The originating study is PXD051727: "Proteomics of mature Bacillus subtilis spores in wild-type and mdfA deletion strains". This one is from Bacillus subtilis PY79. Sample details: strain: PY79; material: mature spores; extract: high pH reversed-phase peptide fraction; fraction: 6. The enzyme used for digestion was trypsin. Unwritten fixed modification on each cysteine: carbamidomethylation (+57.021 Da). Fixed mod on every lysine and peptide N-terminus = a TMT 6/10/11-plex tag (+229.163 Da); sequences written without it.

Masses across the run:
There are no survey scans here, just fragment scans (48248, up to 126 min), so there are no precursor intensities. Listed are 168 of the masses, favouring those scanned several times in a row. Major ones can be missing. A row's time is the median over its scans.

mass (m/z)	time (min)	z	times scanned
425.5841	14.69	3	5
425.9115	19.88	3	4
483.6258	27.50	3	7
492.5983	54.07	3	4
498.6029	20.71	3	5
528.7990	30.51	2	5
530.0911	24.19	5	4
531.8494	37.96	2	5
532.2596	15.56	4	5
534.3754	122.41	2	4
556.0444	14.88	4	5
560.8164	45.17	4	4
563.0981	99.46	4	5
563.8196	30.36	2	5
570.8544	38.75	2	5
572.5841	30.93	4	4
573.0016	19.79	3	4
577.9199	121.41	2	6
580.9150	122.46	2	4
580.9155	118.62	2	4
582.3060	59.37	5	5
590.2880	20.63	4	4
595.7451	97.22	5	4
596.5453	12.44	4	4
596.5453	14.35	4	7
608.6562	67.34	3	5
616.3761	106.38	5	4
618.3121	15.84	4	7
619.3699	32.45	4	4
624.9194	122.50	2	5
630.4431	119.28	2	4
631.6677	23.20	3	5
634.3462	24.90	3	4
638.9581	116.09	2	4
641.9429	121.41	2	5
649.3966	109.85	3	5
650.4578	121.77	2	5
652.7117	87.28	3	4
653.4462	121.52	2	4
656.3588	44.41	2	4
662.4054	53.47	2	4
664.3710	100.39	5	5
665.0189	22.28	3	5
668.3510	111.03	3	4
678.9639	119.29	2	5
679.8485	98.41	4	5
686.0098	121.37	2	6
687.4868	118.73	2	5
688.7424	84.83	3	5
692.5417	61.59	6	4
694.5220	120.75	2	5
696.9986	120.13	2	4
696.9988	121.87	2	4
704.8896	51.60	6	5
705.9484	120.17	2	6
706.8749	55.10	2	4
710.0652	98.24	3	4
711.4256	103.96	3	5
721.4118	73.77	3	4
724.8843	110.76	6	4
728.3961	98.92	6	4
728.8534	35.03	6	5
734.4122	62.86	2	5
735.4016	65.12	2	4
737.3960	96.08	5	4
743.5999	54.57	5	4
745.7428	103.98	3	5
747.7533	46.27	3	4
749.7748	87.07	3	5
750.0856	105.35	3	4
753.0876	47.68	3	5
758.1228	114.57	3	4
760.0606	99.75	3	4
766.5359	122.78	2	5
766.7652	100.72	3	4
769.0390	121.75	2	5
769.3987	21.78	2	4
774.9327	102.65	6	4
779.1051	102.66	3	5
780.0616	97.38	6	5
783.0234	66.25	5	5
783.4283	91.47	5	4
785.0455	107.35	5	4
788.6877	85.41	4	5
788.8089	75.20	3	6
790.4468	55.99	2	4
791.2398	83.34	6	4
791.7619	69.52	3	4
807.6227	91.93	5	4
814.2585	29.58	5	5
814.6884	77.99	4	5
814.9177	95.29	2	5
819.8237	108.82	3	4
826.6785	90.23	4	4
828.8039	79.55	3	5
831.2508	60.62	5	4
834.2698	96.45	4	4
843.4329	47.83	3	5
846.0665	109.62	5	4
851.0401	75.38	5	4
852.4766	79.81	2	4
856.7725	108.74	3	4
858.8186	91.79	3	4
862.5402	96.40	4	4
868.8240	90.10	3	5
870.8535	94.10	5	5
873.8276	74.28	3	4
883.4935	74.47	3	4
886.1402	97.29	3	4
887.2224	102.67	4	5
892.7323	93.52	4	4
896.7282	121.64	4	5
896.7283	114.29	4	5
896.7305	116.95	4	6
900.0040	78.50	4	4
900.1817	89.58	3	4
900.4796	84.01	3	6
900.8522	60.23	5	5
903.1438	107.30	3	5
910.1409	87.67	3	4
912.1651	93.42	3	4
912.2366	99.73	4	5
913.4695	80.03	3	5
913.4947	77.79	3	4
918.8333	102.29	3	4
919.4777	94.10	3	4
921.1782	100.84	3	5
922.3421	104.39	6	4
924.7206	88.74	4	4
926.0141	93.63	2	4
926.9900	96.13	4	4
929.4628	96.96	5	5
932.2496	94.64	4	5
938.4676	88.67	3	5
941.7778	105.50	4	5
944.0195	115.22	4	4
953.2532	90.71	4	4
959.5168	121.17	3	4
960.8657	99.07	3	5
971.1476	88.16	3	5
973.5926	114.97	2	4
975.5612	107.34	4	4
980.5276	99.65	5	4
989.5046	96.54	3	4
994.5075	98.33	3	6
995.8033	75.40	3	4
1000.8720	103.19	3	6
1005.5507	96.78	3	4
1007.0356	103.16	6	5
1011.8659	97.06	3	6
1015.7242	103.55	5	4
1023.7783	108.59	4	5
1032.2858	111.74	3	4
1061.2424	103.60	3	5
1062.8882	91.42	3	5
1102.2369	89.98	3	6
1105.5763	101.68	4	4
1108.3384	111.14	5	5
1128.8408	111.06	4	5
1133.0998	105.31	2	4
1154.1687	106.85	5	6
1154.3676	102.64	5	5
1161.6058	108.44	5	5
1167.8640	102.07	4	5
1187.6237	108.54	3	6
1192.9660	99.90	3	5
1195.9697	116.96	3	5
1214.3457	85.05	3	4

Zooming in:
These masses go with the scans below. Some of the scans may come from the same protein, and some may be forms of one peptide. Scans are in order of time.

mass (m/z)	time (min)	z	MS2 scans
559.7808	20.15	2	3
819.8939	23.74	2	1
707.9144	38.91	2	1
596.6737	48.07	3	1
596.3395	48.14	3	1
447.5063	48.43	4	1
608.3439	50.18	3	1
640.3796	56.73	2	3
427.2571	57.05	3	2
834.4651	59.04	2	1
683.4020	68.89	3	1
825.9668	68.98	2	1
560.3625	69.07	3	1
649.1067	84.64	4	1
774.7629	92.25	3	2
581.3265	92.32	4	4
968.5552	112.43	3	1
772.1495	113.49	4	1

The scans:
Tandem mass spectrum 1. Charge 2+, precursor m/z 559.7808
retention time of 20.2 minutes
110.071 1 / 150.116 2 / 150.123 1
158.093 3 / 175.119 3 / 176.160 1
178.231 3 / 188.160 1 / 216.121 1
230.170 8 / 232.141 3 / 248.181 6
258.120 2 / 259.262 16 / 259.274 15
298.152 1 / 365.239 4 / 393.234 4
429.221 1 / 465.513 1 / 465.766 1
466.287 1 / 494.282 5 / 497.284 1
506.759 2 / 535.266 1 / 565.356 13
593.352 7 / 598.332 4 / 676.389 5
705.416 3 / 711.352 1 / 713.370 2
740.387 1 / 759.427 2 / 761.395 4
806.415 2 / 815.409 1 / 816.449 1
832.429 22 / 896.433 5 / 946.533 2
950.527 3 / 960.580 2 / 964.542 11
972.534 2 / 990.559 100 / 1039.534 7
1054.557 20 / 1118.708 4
Assignments: 158.093 (y1-NH3), 175.119 (y1), 230.170 (cleaved tag), 232.141 (y2), 365.239 (a1), 393.234 (b1), 466.287 (a2), 494.282 (b2), 565.356 (a3), 593.352 (b3), 676.389 (b4-CH4SO), 740.387 (b4)
Peptide matches:
  YTVM[Oxidation]M[Oxidation]GR (prob. 90%)

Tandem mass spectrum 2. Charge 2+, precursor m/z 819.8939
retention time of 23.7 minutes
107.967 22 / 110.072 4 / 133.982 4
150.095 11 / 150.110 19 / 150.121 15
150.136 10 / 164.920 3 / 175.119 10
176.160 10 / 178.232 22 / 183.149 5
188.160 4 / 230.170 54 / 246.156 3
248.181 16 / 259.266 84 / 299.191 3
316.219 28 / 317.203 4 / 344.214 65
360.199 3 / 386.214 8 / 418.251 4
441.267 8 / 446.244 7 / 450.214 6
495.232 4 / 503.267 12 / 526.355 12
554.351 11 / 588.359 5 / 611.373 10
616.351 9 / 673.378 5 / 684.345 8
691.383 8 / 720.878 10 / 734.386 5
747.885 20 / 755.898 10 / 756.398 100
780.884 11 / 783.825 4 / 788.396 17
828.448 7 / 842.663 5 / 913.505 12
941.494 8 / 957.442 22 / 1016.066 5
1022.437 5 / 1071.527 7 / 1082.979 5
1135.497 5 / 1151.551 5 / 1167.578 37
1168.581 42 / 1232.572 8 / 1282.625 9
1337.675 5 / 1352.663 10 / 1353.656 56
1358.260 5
Assignments: 175.119 (y1), 230.170 (cleaved tag), 246.156 (y2), 316.219 (a1), 344.214 (b1), 386.214 (y4-CH4SO), 441.267 (b2), 450.214 (y4), 526.355 (a3), 554.351 (b3), 611.373 (b4), 941.494 (b7)
Peptide matches:
  NPIGSENM[Oxidation]TGM[Oxidation]AR (prob. 99%)

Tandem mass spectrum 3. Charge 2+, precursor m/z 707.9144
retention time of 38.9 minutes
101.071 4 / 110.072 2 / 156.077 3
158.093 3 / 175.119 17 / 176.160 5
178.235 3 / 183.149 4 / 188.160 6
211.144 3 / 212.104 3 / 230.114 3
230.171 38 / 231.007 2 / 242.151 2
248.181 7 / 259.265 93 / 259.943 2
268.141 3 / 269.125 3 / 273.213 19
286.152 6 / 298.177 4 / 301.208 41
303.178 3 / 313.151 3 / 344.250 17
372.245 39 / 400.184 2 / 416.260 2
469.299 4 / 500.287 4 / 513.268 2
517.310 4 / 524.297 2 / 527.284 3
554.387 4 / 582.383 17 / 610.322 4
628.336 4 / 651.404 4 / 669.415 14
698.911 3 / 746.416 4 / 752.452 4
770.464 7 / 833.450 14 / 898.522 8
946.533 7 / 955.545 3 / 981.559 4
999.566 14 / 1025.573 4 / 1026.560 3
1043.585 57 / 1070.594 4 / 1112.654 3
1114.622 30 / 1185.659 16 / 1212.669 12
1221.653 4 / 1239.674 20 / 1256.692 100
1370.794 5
Assignments: 101.071 (imm Q), 158.093 (y1-NH3), 175.119 (y1), 183.149 (internal PI-CO), 211.144 (internal PI), 212.104 (internal TQ-H2O), 230.114 (internal TQ), 230.171 (cleaved tag), 242.151 (internal LQ), 273.213 (a1), 286.152 (y2-NH3), 298.177 (internal PIS), 301.208 (b1), 303.178 (y2), 344.250 (a2), 372.245 (b2), 416.260 (y3), 469.299 (b3), 500.287 (y4-NH3), 517.310 (y4), 527.284 (internal PISTQ), 554.387 (a4), 582.383 (b4), 628.336 (internal PISTQT), 651.404 (b5-H2O), 669.415 (b5), 698.911 (p-H2O++), 746.416 (y6), 752.452 (b6-H2O), 770.464 (b6), 833.450 (y7), 898.522 (b7), 946.533 (y8), 981.559 (b8-H2O), 999.566 (b8), 1025.573 (y9-H2O), 1026.560 (y9-NH3), 1043.585 (y9), 1112.654 (b9), 1114.622 (y10)
Peptide matches:
  AAPISTQTLQR (prob. 99%)

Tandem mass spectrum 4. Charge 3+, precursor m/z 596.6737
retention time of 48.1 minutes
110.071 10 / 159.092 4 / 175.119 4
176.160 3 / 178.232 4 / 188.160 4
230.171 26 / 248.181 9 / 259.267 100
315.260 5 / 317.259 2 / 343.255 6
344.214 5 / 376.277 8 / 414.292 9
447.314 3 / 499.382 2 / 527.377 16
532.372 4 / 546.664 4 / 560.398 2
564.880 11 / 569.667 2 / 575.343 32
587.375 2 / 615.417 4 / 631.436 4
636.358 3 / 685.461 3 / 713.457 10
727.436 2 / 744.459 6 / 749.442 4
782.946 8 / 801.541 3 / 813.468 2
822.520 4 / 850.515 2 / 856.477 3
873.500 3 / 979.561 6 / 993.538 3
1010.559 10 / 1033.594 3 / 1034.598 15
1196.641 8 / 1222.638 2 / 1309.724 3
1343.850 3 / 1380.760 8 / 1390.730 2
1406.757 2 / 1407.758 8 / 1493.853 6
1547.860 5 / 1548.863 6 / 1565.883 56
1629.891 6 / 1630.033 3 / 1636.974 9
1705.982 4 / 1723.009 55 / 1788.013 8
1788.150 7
Assignments: 110.071 (imm H), 159.092 (imm W), 175.119 (y1), 230.171 (cleaved tag), 315.260 (a1), 343.255 (b1), 414.292 (b2), 499.382 (a3), 527.377 (b3), 615.417 (y3-CH4SO), 685.461 (a4), 713.457 (b4), 744.459 (y4-CH4SO), 822.520 (a5), 850.515 (b5), 873.500 (y5-CH4SO), 979.561 (b6), 1010.559 (y6-CH4SO), 1196.641 (y7-CH4SO), 1309.724 (y8-CH4SO), 1380.760 (y9-CH4SO)
Peptide matches:
  LALWHEEM[Oxidation]KR selected as M+1 (prob. 90%)

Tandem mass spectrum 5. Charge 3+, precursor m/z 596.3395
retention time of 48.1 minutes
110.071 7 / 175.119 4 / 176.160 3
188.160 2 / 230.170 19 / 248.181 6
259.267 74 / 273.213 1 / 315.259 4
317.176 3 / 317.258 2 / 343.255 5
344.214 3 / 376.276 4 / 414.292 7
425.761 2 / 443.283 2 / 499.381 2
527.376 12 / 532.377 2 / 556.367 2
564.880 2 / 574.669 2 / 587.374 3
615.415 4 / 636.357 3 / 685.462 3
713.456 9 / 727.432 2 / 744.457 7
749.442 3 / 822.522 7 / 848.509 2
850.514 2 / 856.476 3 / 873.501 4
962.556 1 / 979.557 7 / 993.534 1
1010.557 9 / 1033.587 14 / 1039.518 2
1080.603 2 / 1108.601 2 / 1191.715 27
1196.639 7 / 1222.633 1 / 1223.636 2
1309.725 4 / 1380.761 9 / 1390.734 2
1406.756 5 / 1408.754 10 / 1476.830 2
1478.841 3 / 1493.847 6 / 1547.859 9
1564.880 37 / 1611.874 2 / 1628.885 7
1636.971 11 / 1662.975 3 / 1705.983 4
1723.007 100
Assignments: 110.071 (imm H), 175.119 (y1), 230.170 (cleaved tag), 315.259 (a1), 343.255 (b1), 414.292 (b2), 425.761 (b5++), 499.381 (a3), 527.376 (b3), 532.377 (y2), 615.415 (y3-CH4SO), 685.462 (a4), 713.456 (b4), 744.457 (y4-CH4SO), 822.522 (a5), 850.514 (b5), 873.501 (y5-CH4SO), 979.557 (b6), 1010.557 (y6-CH4SO), 1080.603 (a7), 1108.601 (b7), 1196.639 (y7-CH4SO), 1309.725 (y8-CH4SO), 1380.761 (y9-CH4SO)
Peptide matches:
  LALWHEEM[Oxidation]KR (prob. 90%)

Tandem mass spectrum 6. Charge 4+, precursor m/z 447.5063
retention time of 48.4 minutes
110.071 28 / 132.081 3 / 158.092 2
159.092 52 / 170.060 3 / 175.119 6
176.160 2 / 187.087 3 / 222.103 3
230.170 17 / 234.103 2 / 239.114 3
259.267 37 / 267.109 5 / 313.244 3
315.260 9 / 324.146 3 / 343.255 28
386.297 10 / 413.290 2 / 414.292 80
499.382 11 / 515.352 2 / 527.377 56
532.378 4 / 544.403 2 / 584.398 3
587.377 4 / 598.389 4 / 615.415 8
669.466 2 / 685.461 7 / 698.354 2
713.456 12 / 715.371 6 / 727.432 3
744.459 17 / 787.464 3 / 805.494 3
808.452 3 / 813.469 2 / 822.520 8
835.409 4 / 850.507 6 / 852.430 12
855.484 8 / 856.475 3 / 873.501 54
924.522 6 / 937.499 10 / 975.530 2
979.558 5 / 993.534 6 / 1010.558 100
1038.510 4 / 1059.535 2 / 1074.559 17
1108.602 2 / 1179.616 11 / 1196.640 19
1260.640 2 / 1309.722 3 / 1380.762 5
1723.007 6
The same neutral mass as scan 5, in a different charge state and at about the same time. Shared peaks include that scan's b2, b3, b4, b5, b6, b7, y1 and y2.
Assignments: 110.071 (imm H), 158.092 (y1-NH3), 159.092 (imm W), 175.119 (y1), 230.170 (cleaved tag), 239.114 (internal HE-CO), 267.109 (internal HE), 315.260 (a1), 324.146 (internal WH), 343.255 (b1), 386.297 (a2), 414.292 (b2), 499.382 (a3), 515.352 (y2-NH3), 527.377 (b3), 532.378 (y2), 615.415 (y3-CH4SO), 685.461 (a4), 713.456 (b4), 744.459 (y4-CH4SO), 808.452 (y4), 822.520 (a5), 850.507 (b5), 873.501 (y5-CH4SO), 937.499 (y5), 979.558 (b6), 1010.558 (y6-CH4SO), 1074.559 (y6), 1108.602 (b7), 1196.640 (y7-CH4SO), 1260.640 (y7), 1309.722 (y8-CH4SO), 1380.762 (y9-CH4SO)
Peptide matches:
  LALWHEEM[Oxidation]KR (prob. 99%)

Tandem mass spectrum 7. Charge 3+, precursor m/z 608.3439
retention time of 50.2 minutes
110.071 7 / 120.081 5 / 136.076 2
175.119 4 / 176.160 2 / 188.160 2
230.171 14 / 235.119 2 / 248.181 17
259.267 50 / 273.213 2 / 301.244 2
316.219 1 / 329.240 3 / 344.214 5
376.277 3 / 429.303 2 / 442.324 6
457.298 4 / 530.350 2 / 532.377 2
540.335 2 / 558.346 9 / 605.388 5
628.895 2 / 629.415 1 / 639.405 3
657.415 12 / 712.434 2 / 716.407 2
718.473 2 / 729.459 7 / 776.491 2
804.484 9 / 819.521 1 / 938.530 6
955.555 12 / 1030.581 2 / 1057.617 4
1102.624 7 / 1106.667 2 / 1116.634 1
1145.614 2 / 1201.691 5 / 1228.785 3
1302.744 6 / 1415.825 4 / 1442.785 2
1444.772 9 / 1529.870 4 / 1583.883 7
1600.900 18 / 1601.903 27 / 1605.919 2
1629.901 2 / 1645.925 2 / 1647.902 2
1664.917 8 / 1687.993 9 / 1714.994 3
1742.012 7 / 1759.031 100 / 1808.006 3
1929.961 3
Assignments: 120.081 (imm F), 175.119 (y1), 230.171 (cleaved tag), 316.219 (a1), 344.214 (b1), 429.303 (a2), 457.298 (b2), 530.350 (a3), 532.377 (y2), 540.335 (b3-H2O), 558.346 (b3), 639.405 (b4-H2O), 657.415 (b4), 729.459 (y4-CH4SO), 776.491 (a5), 804.484 (b5), 955.555 (y6-CH4SO), 1030.581 (b7), 1102.624 (y7-CH4SO), 1201.691 (y8-CH4SO), 1302.744 (y9-CH4SO), 1415.825 (y10-CH4SO)
Peptide matches:
  NLTVFPENM[Oxidation]KR (prob. 90%)

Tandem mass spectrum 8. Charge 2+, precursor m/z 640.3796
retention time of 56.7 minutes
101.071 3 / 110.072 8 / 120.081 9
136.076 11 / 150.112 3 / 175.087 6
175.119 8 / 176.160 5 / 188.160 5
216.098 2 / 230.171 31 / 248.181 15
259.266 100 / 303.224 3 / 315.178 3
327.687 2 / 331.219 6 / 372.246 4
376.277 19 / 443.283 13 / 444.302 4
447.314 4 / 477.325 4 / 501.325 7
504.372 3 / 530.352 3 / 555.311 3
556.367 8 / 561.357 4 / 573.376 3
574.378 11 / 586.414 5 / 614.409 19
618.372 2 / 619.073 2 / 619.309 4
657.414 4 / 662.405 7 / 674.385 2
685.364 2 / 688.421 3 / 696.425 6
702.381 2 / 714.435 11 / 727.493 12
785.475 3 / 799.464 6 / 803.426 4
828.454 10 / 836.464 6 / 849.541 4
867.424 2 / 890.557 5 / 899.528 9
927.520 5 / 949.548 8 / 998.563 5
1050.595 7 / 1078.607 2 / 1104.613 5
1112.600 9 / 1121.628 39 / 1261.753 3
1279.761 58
Assignments: 101.071 (imm Q), 136.076 (imm Y), 175.119 (y1), 230.171 (cleaved tag), 303.224 (a1), 331.219 (b1), 444.302 (b2), 501.325 (b3), 586.414 (a4), 614.409 (b4), 727.493 (b5), 836.464 (y7), 890.557 (b6), 949.548 (y8), 1279.761 (p)
Peptide matches:
  TLGLIYSQR (prob. 99%)

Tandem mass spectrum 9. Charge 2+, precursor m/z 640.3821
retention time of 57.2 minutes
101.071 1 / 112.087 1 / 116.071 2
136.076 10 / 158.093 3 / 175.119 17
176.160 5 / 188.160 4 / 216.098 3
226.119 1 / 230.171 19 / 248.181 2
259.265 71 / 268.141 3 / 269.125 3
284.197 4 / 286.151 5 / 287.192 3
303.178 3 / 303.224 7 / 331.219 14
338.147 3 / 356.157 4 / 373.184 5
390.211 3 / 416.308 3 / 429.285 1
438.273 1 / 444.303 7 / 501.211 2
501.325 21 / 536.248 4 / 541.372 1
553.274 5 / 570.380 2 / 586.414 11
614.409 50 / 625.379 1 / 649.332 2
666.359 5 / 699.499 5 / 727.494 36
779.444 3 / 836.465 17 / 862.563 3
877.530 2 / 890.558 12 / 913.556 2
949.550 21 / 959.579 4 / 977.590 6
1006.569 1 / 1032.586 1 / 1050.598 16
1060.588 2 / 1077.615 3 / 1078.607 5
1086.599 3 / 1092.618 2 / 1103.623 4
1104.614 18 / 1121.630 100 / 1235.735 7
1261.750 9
The same precursor as scan 8. Recurring here: that scan's b2, b3, b4, b5, b6, y1, y7 and y8.
Assignments: 101.071 (imm Q), 112.087 (imm R-NH3), 136.076 (imm Y), 158.093 (y1-NH3), 175.119 (y1), 216.098 (internal SQ), 230.171 (cleaved tag), 284.197 (internal LGL), 286.151 (y2-NH3), 303.178 (y2), 303.224 (a1), 331.219 (b1), 373.184 (y3-NH3), 390.211 (y3), 416.308 (a2), 444.303 (b2), 501.325 (b3), 536.248 (y4-NH3), 553.274 (y4), 586.414 (a4), 614.409 (b4), 649.332 (y5-NH3), 666.359 (y5), 699.499 (a5), 727.494 (b5), 779.444 (y6), 836.465 (y7), 862.563 (a6), 890.558 (b6), 949.550 (y8), 959.579 (b7-H2O), 977.590 (b7)
Peptide matches:
  TLGLIYSQR (prob. 99%)

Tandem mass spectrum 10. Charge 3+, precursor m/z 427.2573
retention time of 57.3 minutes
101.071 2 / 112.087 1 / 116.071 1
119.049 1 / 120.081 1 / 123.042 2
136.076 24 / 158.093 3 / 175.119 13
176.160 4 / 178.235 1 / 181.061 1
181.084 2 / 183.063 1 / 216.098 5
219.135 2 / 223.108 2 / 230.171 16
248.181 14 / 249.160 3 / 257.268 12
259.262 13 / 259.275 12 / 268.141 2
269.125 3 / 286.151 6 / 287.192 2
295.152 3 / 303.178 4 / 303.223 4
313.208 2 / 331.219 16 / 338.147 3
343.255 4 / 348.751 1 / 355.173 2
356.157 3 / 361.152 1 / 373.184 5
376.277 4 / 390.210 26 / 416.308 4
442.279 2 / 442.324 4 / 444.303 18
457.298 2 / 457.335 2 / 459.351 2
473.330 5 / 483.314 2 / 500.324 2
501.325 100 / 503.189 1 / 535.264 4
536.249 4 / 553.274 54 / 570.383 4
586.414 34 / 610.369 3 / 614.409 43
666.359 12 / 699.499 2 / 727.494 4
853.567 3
Same neutral mass as scan 9, in a different charge state and at about the same time. The peaks in common include that scan's b3, b4, b5, y1, y2, y3, y4 and y5.
Assignments: 101.071 (imm Q), 112.087 (imm R-NH3), 136.076 (imm Y), 158.093 (y1-NH3), 175.119 (y1), 216.098 (internal SQ), 230.171 (cleaved tag), 286.151 (y2-NH3), 303.178 (y2), 303.223 (a1), 331.219 (b1), 373.184 (y3-NH3), 390.210 (y3), 416.308 (a2), 444.303 (b2), 473.330 (a3), 483.314 (b3-H2O), 501.325 (b3), 535.264 (y4-H2O), 536.249 (y4-NH3), 553.274 (y4), 586.414 (a4), 614.409 (b4), 666.359 (y5), 699.499 (a5), 727.494 (b5)
Peptide matches:
  TLGLIYSQR (prob. 99%)

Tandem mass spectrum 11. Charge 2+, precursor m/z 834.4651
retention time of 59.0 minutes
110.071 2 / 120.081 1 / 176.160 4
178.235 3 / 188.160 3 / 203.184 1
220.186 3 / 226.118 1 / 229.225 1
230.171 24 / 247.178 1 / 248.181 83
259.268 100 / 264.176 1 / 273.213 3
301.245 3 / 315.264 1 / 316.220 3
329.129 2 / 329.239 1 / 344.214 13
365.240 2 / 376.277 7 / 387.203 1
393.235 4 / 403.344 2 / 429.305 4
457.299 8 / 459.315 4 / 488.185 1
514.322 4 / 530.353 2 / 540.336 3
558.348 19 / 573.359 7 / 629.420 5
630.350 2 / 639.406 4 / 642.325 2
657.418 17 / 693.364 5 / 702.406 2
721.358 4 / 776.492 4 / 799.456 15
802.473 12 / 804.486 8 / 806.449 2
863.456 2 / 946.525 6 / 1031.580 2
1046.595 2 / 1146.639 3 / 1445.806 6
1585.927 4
Assignments: 120.081 (imm F), 230.171 (cleaved tag), 316.220 (a1), 344.214 (b1), 376.277 (y1), 429.305 (a2), 457.299 (b2), 459.315 (y2-CH4SO), 488.185 (internal PENM[Oxidation]), 530.353 (a3), 540.336 (b3-H2O), 558.348 (b3), 573.359 (y3-CH4SO), 629.420 (a4), 639.406 (b4-H2O), 657.418 (b4), 702.406 (y4-CH4SO), 776.492 (a5), 799.456 (y5-CH4SO), 804.486 (b5), 863.456 (y5), 946.525 (y6-CH4SO), 1146.639 (y8-CH4SO)
Peptide matches:
  NLTVFPENM[Oxidation]K selected as M+1 (prob. 95%)

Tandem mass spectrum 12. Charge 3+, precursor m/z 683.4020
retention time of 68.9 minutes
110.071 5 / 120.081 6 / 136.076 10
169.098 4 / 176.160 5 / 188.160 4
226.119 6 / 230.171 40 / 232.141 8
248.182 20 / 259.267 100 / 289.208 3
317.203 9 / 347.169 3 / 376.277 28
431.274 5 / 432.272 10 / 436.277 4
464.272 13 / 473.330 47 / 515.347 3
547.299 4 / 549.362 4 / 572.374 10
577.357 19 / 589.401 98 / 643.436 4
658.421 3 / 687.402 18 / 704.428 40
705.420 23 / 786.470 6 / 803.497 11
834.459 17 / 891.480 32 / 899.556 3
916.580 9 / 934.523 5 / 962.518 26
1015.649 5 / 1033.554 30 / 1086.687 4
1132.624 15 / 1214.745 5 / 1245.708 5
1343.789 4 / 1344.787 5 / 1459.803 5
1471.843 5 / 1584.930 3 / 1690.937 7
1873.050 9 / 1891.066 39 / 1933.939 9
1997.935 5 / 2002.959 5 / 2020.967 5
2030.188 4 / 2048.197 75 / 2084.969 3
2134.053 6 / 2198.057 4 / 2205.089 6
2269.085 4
Assignments: 120.081 (imm F), 230.171 (cleaved tag), 289.208 (a1), 317.203 (b1), 376.277 (y1), 436.277 (a2), 464.272 (b2), 515.347 (y2-NH3), 549.362 (a3), 572.374 (y3-NH3), 577.357 (b3), 589.401 (y3), 687.402 (b4-H2O), 704.428 (y4), 705.420 (b4), 786.470 (y5-NH3), 803.497 (y5), 834.459 (b5), 891.480 (b6), 899.556 (y6-NH3), 916.580 (y6), 934.523 (a7), 962.518 (b7), 1015.649 (y7), 1033.554 (b8), 1086.687 (y8), 1132.624 (b9), 1214.745 (y10), 1245.708 (b10), 1343.789 (y11), 1344.787 (b11), 1459.803 (b12), 1471.843 (y12), 1584.930 (y13), 2048.197 (p)
Peptide matches:
  SFLQEGAAVIVN[Deamidated]GRK (prob. 99%)

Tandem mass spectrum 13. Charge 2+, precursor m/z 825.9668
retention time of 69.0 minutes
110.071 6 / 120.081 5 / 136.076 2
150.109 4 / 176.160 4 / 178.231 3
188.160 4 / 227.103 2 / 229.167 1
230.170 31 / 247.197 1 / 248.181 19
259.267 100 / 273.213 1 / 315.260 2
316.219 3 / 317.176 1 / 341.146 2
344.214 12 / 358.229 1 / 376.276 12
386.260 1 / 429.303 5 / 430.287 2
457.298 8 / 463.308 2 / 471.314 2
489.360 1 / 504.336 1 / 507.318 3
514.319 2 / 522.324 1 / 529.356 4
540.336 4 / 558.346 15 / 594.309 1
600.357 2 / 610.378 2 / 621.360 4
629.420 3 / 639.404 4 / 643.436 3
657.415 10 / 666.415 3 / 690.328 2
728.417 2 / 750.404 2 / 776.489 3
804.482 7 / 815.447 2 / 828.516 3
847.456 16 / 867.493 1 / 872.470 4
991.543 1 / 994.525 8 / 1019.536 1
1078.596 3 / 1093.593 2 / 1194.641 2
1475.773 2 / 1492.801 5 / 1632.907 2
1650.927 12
Relative to scan 7, the neutral mass is about 172.09 Da lighter. The peaks in common include that scan's b1, b2, b3, b4 and b5.
Assignments: 120.081 (imm F), 230.170 (cleaved tag), 316.219 (a1), 341.146 (internal PEN), 344.214 (b1), 376.276 (y1), 429.303 (a2), 457.298 (b2), 507.318 (y2), 540.336 (b3-H2O), 558.346 (b3), 621.360 (y3), 629.420 (a4), 639.404 (b4-H2O), 657.415 (b4), 750.404 (y4), 776.489 (a5), 804.482 (b5), 847.456 (y5), 994.525 (y6), 1093.593 (y7), 1194.641 (y8), 1650.927 (p)
Peptide matches:
  NLTVFPENMK (prob. 99%)

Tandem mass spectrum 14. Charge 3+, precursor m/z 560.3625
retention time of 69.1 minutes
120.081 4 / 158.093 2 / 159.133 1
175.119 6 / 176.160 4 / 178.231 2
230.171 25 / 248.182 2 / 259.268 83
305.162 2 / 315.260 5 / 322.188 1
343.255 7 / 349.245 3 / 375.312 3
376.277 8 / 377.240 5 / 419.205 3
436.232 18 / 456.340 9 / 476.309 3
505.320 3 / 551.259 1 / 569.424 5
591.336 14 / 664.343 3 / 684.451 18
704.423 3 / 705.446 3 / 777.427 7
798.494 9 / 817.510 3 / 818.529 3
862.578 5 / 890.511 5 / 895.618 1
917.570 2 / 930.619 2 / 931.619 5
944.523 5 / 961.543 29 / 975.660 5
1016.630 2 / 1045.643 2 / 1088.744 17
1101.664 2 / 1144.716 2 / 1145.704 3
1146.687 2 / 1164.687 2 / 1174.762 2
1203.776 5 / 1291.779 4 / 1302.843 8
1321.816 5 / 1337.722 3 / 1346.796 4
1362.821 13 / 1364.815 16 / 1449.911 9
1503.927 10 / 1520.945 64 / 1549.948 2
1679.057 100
Assignments: 120.081 (imm F), 230.171 (cleaved tag), 349.245 (a1), 376.277 (y1), 377.240 (b1), 476.309 (b2), 505.320 (y2), 591.336 (b3), 704.423 (b4), 817.510 (b5), 862.578 (y3), 975.660 (y4), 1088.744 (y5), 1174.762 (b6), 1203.776 (y6), 1302.843 (y7)
Peptide matches:
  FVDIIKEK (prob. 90%)
Probable second peptide in the scan: LLIDNFR [z=2] - 175.119 (y1), 322.188 (y2), 436.232 (y3), 456.340 (b2), 551.259 (y4), 569.424 (b3), 664.343 (y5), 684.451 (b4), 777.427 (y6), 798.494 (b5)

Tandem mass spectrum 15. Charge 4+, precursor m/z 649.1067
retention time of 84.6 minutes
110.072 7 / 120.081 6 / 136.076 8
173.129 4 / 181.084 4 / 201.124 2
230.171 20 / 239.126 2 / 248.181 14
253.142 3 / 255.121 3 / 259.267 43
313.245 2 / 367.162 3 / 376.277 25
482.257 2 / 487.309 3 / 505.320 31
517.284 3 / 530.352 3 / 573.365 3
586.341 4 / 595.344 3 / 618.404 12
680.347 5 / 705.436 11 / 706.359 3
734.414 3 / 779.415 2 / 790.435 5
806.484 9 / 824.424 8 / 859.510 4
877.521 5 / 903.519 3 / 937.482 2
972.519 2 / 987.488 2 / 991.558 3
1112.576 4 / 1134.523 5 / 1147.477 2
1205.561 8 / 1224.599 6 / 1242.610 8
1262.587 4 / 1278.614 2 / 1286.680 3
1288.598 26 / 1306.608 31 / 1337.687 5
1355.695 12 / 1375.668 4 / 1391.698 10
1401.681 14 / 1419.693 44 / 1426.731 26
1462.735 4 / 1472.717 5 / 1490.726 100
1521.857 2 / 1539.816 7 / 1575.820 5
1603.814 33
Assignments: 110.072 (imm H), 136.076 (imm Y), 173.129 (internal SI-CO), 201.124 (internal SI), 230.171 (cleaved tag), 376.277 (y1), 487.309 (y2-H2O), 505.320 (y2), 618.404 (y3), 705.436 (y4), 806.484 (y5), 824.424 (b5), 859.510 (y6-H2O), 877.521 (y6), 987.488 (b6), 1134.523 (b7), 1205.561 (b8), 1242.610 (b9-CH4SO), 1278.614 (a9), 1288.598 (b9-H2O), 1306.608 (b9), 1355.695 (b10-CH4SO), 1391.698 (a10), 1401.681 (b10-H2O), 1419.693 (b10), 1426.731 (b11-CH4SO), 1462.735 (a11), 1472.717 (b11-H2O), 1490.726 (b11), 1539.816 (b12-CH4SO), 1575.820 (a12), 1603.814 (b12)
Peptide matches:
  DRHADYM[Oxidation]ATLALIATSIEK (prob. 99%)

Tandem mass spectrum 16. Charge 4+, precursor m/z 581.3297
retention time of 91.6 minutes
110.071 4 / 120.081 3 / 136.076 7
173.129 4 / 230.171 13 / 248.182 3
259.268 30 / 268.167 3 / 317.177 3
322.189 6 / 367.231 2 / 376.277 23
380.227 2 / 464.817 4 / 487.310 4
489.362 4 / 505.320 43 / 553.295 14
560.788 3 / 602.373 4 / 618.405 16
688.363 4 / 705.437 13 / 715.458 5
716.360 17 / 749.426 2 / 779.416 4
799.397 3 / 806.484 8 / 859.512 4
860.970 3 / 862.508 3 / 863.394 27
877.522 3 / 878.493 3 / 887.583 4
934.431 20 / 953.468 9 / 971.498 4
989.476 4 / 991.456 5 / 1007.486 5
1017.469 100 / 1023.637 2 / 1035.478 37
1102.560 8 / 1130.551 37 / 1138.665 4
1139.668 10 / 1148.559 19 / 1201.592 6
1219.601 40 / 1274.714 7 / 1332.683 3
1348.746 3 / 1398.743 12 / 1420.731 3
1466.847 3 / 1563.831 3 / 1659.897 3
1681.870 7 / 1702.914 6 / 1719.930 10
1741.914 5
Relative to scan 15, the neutral mass is about 271.11 Da lighter. The peaks in common include that scan's y1, y2, y3, y4, y5 and y6. Moved by the same mass: scan 15's b9 to 1035.478 (b7 here), b10 to 1148.559 (b8 here), b11 to 1219.601 (b9 here), b12 to 1332.683 (b10 here).
Assignments: 110.071 (imm H), 136.076 (imm Y), 230.171 (cleaved tag), 367.231 (b1), 376.277 (y1), 487.310 (y2-H2O), 505.320 (y2), 553.295 (b3), 618.405 (y3), 688.363 (a4), 705.437 (y4), 716.360 (b4), 799.397 (b5-CH4SO), 806.484 (y5), 859.512 (y6-H2O), 863.394 (b5), 877.522 (y6), 934.431 (b6), 1007.486 (a7), 1017.469 (b7-H2O), 1035.478 (b7), 1130.551 (b8-H2O), 1148.559 (b8), 1201.592 (b9-H2O), 1219.601 (b9), 1332.683 (b10)
Peptide matches:
  HADYM[Oxidation]ATLALIATSIEK (prob. 90%)

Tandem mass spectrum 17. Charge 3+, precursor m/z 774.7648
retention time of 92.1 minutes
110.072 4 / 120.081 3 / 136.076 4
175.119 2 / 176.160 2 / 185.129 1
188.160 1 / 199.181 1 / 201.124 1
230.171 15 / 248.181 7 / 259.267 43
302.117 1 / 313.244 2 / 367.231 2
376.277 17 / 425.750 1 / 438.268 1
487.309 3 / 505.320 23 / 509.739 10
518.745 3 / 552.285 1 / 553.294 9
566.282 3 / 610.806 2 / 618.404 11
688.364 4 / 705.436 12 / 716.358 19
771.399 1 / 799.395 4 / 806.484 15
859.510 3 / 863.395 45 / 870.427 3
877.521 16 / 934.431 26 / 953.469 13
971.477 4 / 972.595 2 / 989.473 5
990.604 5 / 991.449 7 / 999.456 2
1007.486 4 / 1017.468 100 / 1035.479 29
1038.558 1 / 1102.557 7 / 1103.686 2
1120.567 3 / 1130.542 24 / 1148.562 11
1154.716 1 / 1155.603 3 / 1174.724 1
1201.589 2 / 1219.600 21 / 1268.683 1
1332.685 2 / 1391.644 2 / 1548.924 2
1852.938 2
Same neutral mass as scan 16, at another charge and at about the same time. Shared peaks include that scan's b9, b10, y1, y2, y3, y4, y5 and y6.
Assignments: 110.072 (imm H), 136.076 (imm Y), 185.129 (internal LA), 201.124 (internal SI), 230.171 (cleaved tag), 367.231 (b1), 376.277 (y1), 438.268 (b2), 487.309 (y2-H2O), 505.320 (y2), 553.294 (b3), 618.404 (y3), 688.364 (a4), 705.436 (y4), 716.358 (b4), 799.395 (b5-CH4SO), 806.484 (y5), 859.510 (y6-H2O), 863.395 (b5), 870.427 (b6-CH4SO), 877.521 (y6), 934.431 (b6), 971.477 (b7-CH4SO), 972.595 (y7-H2O), 990.604 (y7), 1007.486 (a7), 1017.468 (b7-H2O), 1035.479 (b7), 1103.686 (y8), 1120.567 (a8), 1148.562 (b8), 1155.603 (b9-CH4SO), 1174.724 (y9), 1201.589 (b9-H2O), 1219.600 (b9), 1268.683 (b10-CH4SO), 1332.685 (b10)
Peptide matches:
  HADYM[Oxidation]ATLALIATSIEK (prob. 99%)

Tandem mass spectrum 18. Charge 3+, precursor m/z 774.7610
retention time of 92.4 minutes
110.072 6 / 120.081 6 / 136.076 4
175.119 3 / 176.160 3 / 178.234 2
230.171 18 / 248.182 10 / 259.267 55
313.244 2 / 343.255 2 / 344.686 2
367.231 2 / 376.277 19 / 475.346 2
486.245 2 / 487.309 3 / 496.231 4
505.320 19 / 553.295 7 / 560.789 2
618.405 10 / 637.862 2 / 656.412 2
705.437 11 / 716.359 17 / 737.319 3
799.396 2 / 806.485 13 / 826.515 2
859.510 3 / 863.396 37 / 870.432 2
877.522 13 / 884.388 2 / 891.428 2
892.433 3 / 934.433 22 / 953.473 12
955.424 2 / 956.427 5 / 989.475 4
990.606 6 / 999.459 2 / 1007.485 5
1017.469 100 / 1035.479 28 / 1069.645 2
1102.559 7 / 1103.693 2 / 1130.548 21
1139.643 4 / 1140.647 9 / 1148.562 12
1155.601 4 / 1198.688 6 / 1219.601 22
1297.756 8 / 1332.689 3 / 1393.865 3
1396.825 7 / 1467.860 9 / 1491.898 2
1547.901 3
The same precursor as scan 17 and at about the same time. Shared peaks include that scan's y1, y2, y3, y4, y5, y6, y7 and y8.
Assignments: 110.072 (imm H), 136.076 (imm Y), 230.171 (cleaved tag), 367.231 (b1), 376.277 (y1), 487.309 (y2-H2O), 505.320 (y2), 553.295 (b3), 618.405 (y3), 705.437 (y4), 716.359 (b4), 799.396 (b5-CH4SO), 806.485 (y5), 859.510 (y6-H2O), 863.396 (b5), 870.432 (b6-CH4SO), 877.522 (y6), 934.433 (b6), 990.606 (y7), 1007.485 (a7), 1017.469 (b7-H2O), 1035.479 (b7), 1103.693 (y8), 1130.548 (b8-H2O), 1148.562 (b8), 1155.601 (b9-CH4SO), 1219.601 (b9), 1332.689 (b10)
Peptide matches:
  HADYM[Oxidation]ATLALIATSIEK (prob. 99%)

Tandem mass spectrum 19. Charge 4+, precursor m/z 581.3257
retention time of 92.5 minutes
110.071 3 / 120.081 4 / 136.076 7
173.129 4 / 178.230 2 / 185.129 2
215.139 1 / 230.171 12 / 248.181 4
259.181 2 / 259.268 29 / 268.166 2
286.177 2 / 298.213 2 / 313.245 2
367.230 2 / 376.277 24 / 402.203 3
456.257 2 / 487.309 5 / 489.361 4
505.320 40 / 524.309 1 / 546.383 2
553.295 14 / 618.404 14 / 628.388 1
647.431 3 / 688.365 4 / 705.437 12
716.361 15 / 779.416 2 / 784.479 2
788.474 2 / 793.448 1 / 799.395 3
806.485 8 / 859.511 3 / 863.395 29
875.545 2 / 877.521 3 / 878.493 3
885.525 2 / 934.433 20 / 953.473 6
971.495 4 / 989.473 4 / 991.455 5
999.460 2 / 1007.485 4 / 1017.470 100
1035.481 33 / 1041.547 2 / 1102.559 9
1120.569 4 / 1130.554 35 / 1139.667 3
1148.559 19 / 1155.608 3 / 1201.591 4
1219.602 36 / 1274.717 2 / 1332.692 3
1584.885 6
Same neutral mass as scan 17, at another charge and at about the same time. The peaks in common include that scan's b9, b10, y1, y2, y3, y4, y5 and y6.
Assignments: 110.071 (imm H), 136.076 (imm Y), 185.129 (internal LA), 215.139 (internal TL), 230.171 (cleaved tag), 268.166 (internal ATL-H2O), 286.177 (internal ATL), 298.213 (internal LAL), 367.230 (b1), 376.277 (y1), 487.309 (y2-H2O), 505.320 (y2), 553.295 (b3), 618.404 (y3), 688.365 (a4), 705.437 (y4), 716.361 (b4), 788.474 (y5-H2O), 799.395 (b5-CH4SO), 806.485 (y5), 859.511 (y6-H2O), 863.395 (b5), 877.521 (y6), 934.433 (b6), 1007.485 (a7), 1017.470 (b7-H2O), 1035.481 (b7), 1120.569 (a8), 1130.554 (b8-H2O), 1148.559 (b8), 1155.608 (b9-CH4SO), 1201.591 (b9-H2O), 1219.602 (b9), 1332.692 (b10)
Peptide matches:
  HADYM[Oxidation]ATLALIATSIEK (prob. 99%)

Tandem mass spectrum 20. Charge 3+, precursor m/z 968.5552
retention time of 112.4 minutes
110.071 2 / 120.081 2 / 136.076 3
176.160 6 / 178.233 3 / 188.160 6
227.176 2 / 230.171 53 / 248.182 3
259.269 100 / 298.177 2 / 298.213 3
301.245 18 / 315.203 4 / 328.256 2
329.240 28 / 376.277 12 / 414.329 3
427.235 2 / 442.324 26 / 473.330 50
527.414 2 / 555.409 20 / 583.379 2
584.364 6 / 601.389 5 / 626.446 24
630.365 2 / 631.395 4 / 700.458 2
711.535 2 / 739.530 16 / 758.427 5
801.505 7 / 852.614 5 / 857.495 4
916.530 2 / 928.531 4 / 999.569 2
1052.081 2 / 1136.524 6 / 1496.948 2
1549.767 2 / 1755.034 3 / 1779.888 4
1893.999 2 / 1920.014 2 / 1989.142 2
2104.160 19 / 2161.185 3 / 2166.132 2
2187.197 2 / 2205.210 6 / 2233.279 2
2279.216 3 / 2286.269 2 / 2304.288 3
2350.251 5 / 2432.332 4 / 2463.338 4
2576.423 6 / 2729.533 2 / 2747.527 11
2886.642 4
Assignments: 136.076 (imm Y), 227.176 (internal LL), 230.171 (cleaved tag), 298.213 (internal LLA), 301.245 (a1), 329.240 (b1), 376.277 (y1), 414.329 (a2), 442.324 (b2), 473.330 (y2), 527.414 (a3), 555.409 (b3), 583.379 (y3-H2O), 584.364 (y3-NH3), 601.389 (y3), 626.446 (b4), 700.458 (y4), 711.535 (a5), 739.530 (b5), 801.505 (y5), 852.614 (b6), 916.530 (y6), 1052.081 (b17++), 1920.014 (y15-NH3), 2187.197 (b18-NH3), 2286.269 (b19-NH3)
Peptide matches:
  VLLALIDTGLTREEAYDTVQPK (prob. 99%)

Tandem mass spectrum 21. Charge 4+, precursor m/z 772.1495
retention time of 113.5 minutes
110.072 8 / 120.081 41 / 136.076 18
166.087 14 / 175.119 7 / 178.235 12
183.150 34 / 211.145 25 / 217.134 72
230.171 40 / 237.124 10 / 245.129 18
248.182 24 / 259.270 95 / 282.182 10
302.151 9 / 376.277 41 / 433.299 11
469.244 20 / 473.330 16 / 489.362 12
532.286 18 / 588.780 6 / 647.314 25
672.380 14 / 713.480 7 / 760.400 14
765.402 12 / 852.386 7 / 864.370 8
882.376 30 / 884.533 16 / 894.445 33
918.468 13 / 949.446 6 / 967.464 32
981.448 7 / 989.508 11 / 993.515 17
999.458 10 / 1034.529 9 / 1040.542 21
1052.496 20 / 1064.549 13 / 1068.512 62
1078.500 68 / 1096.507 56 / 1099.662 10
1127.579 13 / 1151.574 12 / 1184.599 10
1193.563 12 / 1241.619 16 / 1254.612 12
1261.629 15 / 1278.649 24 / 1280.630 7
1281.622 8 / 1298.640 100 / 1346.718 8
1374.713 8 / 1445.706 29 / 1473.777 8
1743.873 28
Assignments: 120.081 (imm F), 136.076 (imm Y), 175.119 (y1), 230.171 (cleaved tag), 532.286 (y5), 647.314 (y6), 760.400 (y7), 765.402 (b5), 894.445 (b6), 918.468 (y9), 989.508 (y10), 993.515 (b7), 1064.549 (b8), 1261.629 (b10-H2O), 1374.713 (b11-H2O), 1473.777 (b12-H2O)
Peptide matches:
  YATAEEVANTIVFLASDAASAIN[Deamidated]GTAQR selected as M+1 (prob. 90%)

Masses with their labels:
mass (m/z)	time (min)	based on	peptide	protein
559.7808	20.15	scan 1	YTVM[Oxidation]M[Oxidation]GR	purB
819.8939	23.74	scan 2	NPIGSENM[Oxidation]TGM[Oxidation]AR	purB
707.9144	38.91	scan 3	AAPISTQTLQR	purB
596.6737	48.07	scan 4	LALWHEEM[Oxidation]KR selected as M+1	purB
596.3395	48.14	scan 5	LALWHEEM[Oxidation]KR	purB
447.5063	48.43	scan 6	LALWHEEM[Oxidation]KR	purB
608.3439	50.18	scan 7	NLTVFPENM[Oxidation]KR	purB
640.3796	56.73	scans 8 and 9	TLGLIYSQR	purB
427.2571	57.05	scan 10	TLGLIYSQR	purB
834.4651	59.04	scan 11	NLTVFPENM[Oxidation]K selected as M+1	purB
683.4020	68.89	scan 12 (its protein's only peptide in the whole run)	SFLQEGAAVIVN[Deamidated]GRK	yvrD (rests on one peptide)
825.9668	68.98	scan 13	NLTVFPENMK	purB
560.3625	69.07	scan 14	FVDIIKEK	purB
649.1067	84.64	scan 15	DRHADYM[Oxidation]ATLALIATSIEK	purB
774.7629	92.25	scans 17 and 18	HADYM[Oxidation]ATLALIATSIEK	purB
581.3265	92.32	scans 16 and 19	HADYM[Oxidation]ATLALIATSIEK	purB
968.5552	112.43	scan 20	VLLALIDTGLTREEAYDTVQPK	purB
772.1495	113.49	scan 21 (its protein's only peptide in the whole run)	YATAEEVANTIVFLASDAASAIN[Deamidated]GTAQR selected as M+1	yvrD (rests on one peptide)

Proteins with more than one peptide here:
- Scans 1, 2, 3, 4, 5, 6, 7, 8, 9, 10, 11, 13, 14, 15, 16, 17, 18, 19 and 20: 11 peptides of Adenylosuccinate lyase (purB, P12047). These scans cover residues 120-127, 133-139, 154-163, 206-235, 270-282, 333-343 and 348-378 of its 431 residues.
- Scans 12 and 21: 2 peptides of Uncharacterized oxidoreductase YvrD (yvrD, O34782). These scans cover residues 26-40 and 227-254 of its 263 residues.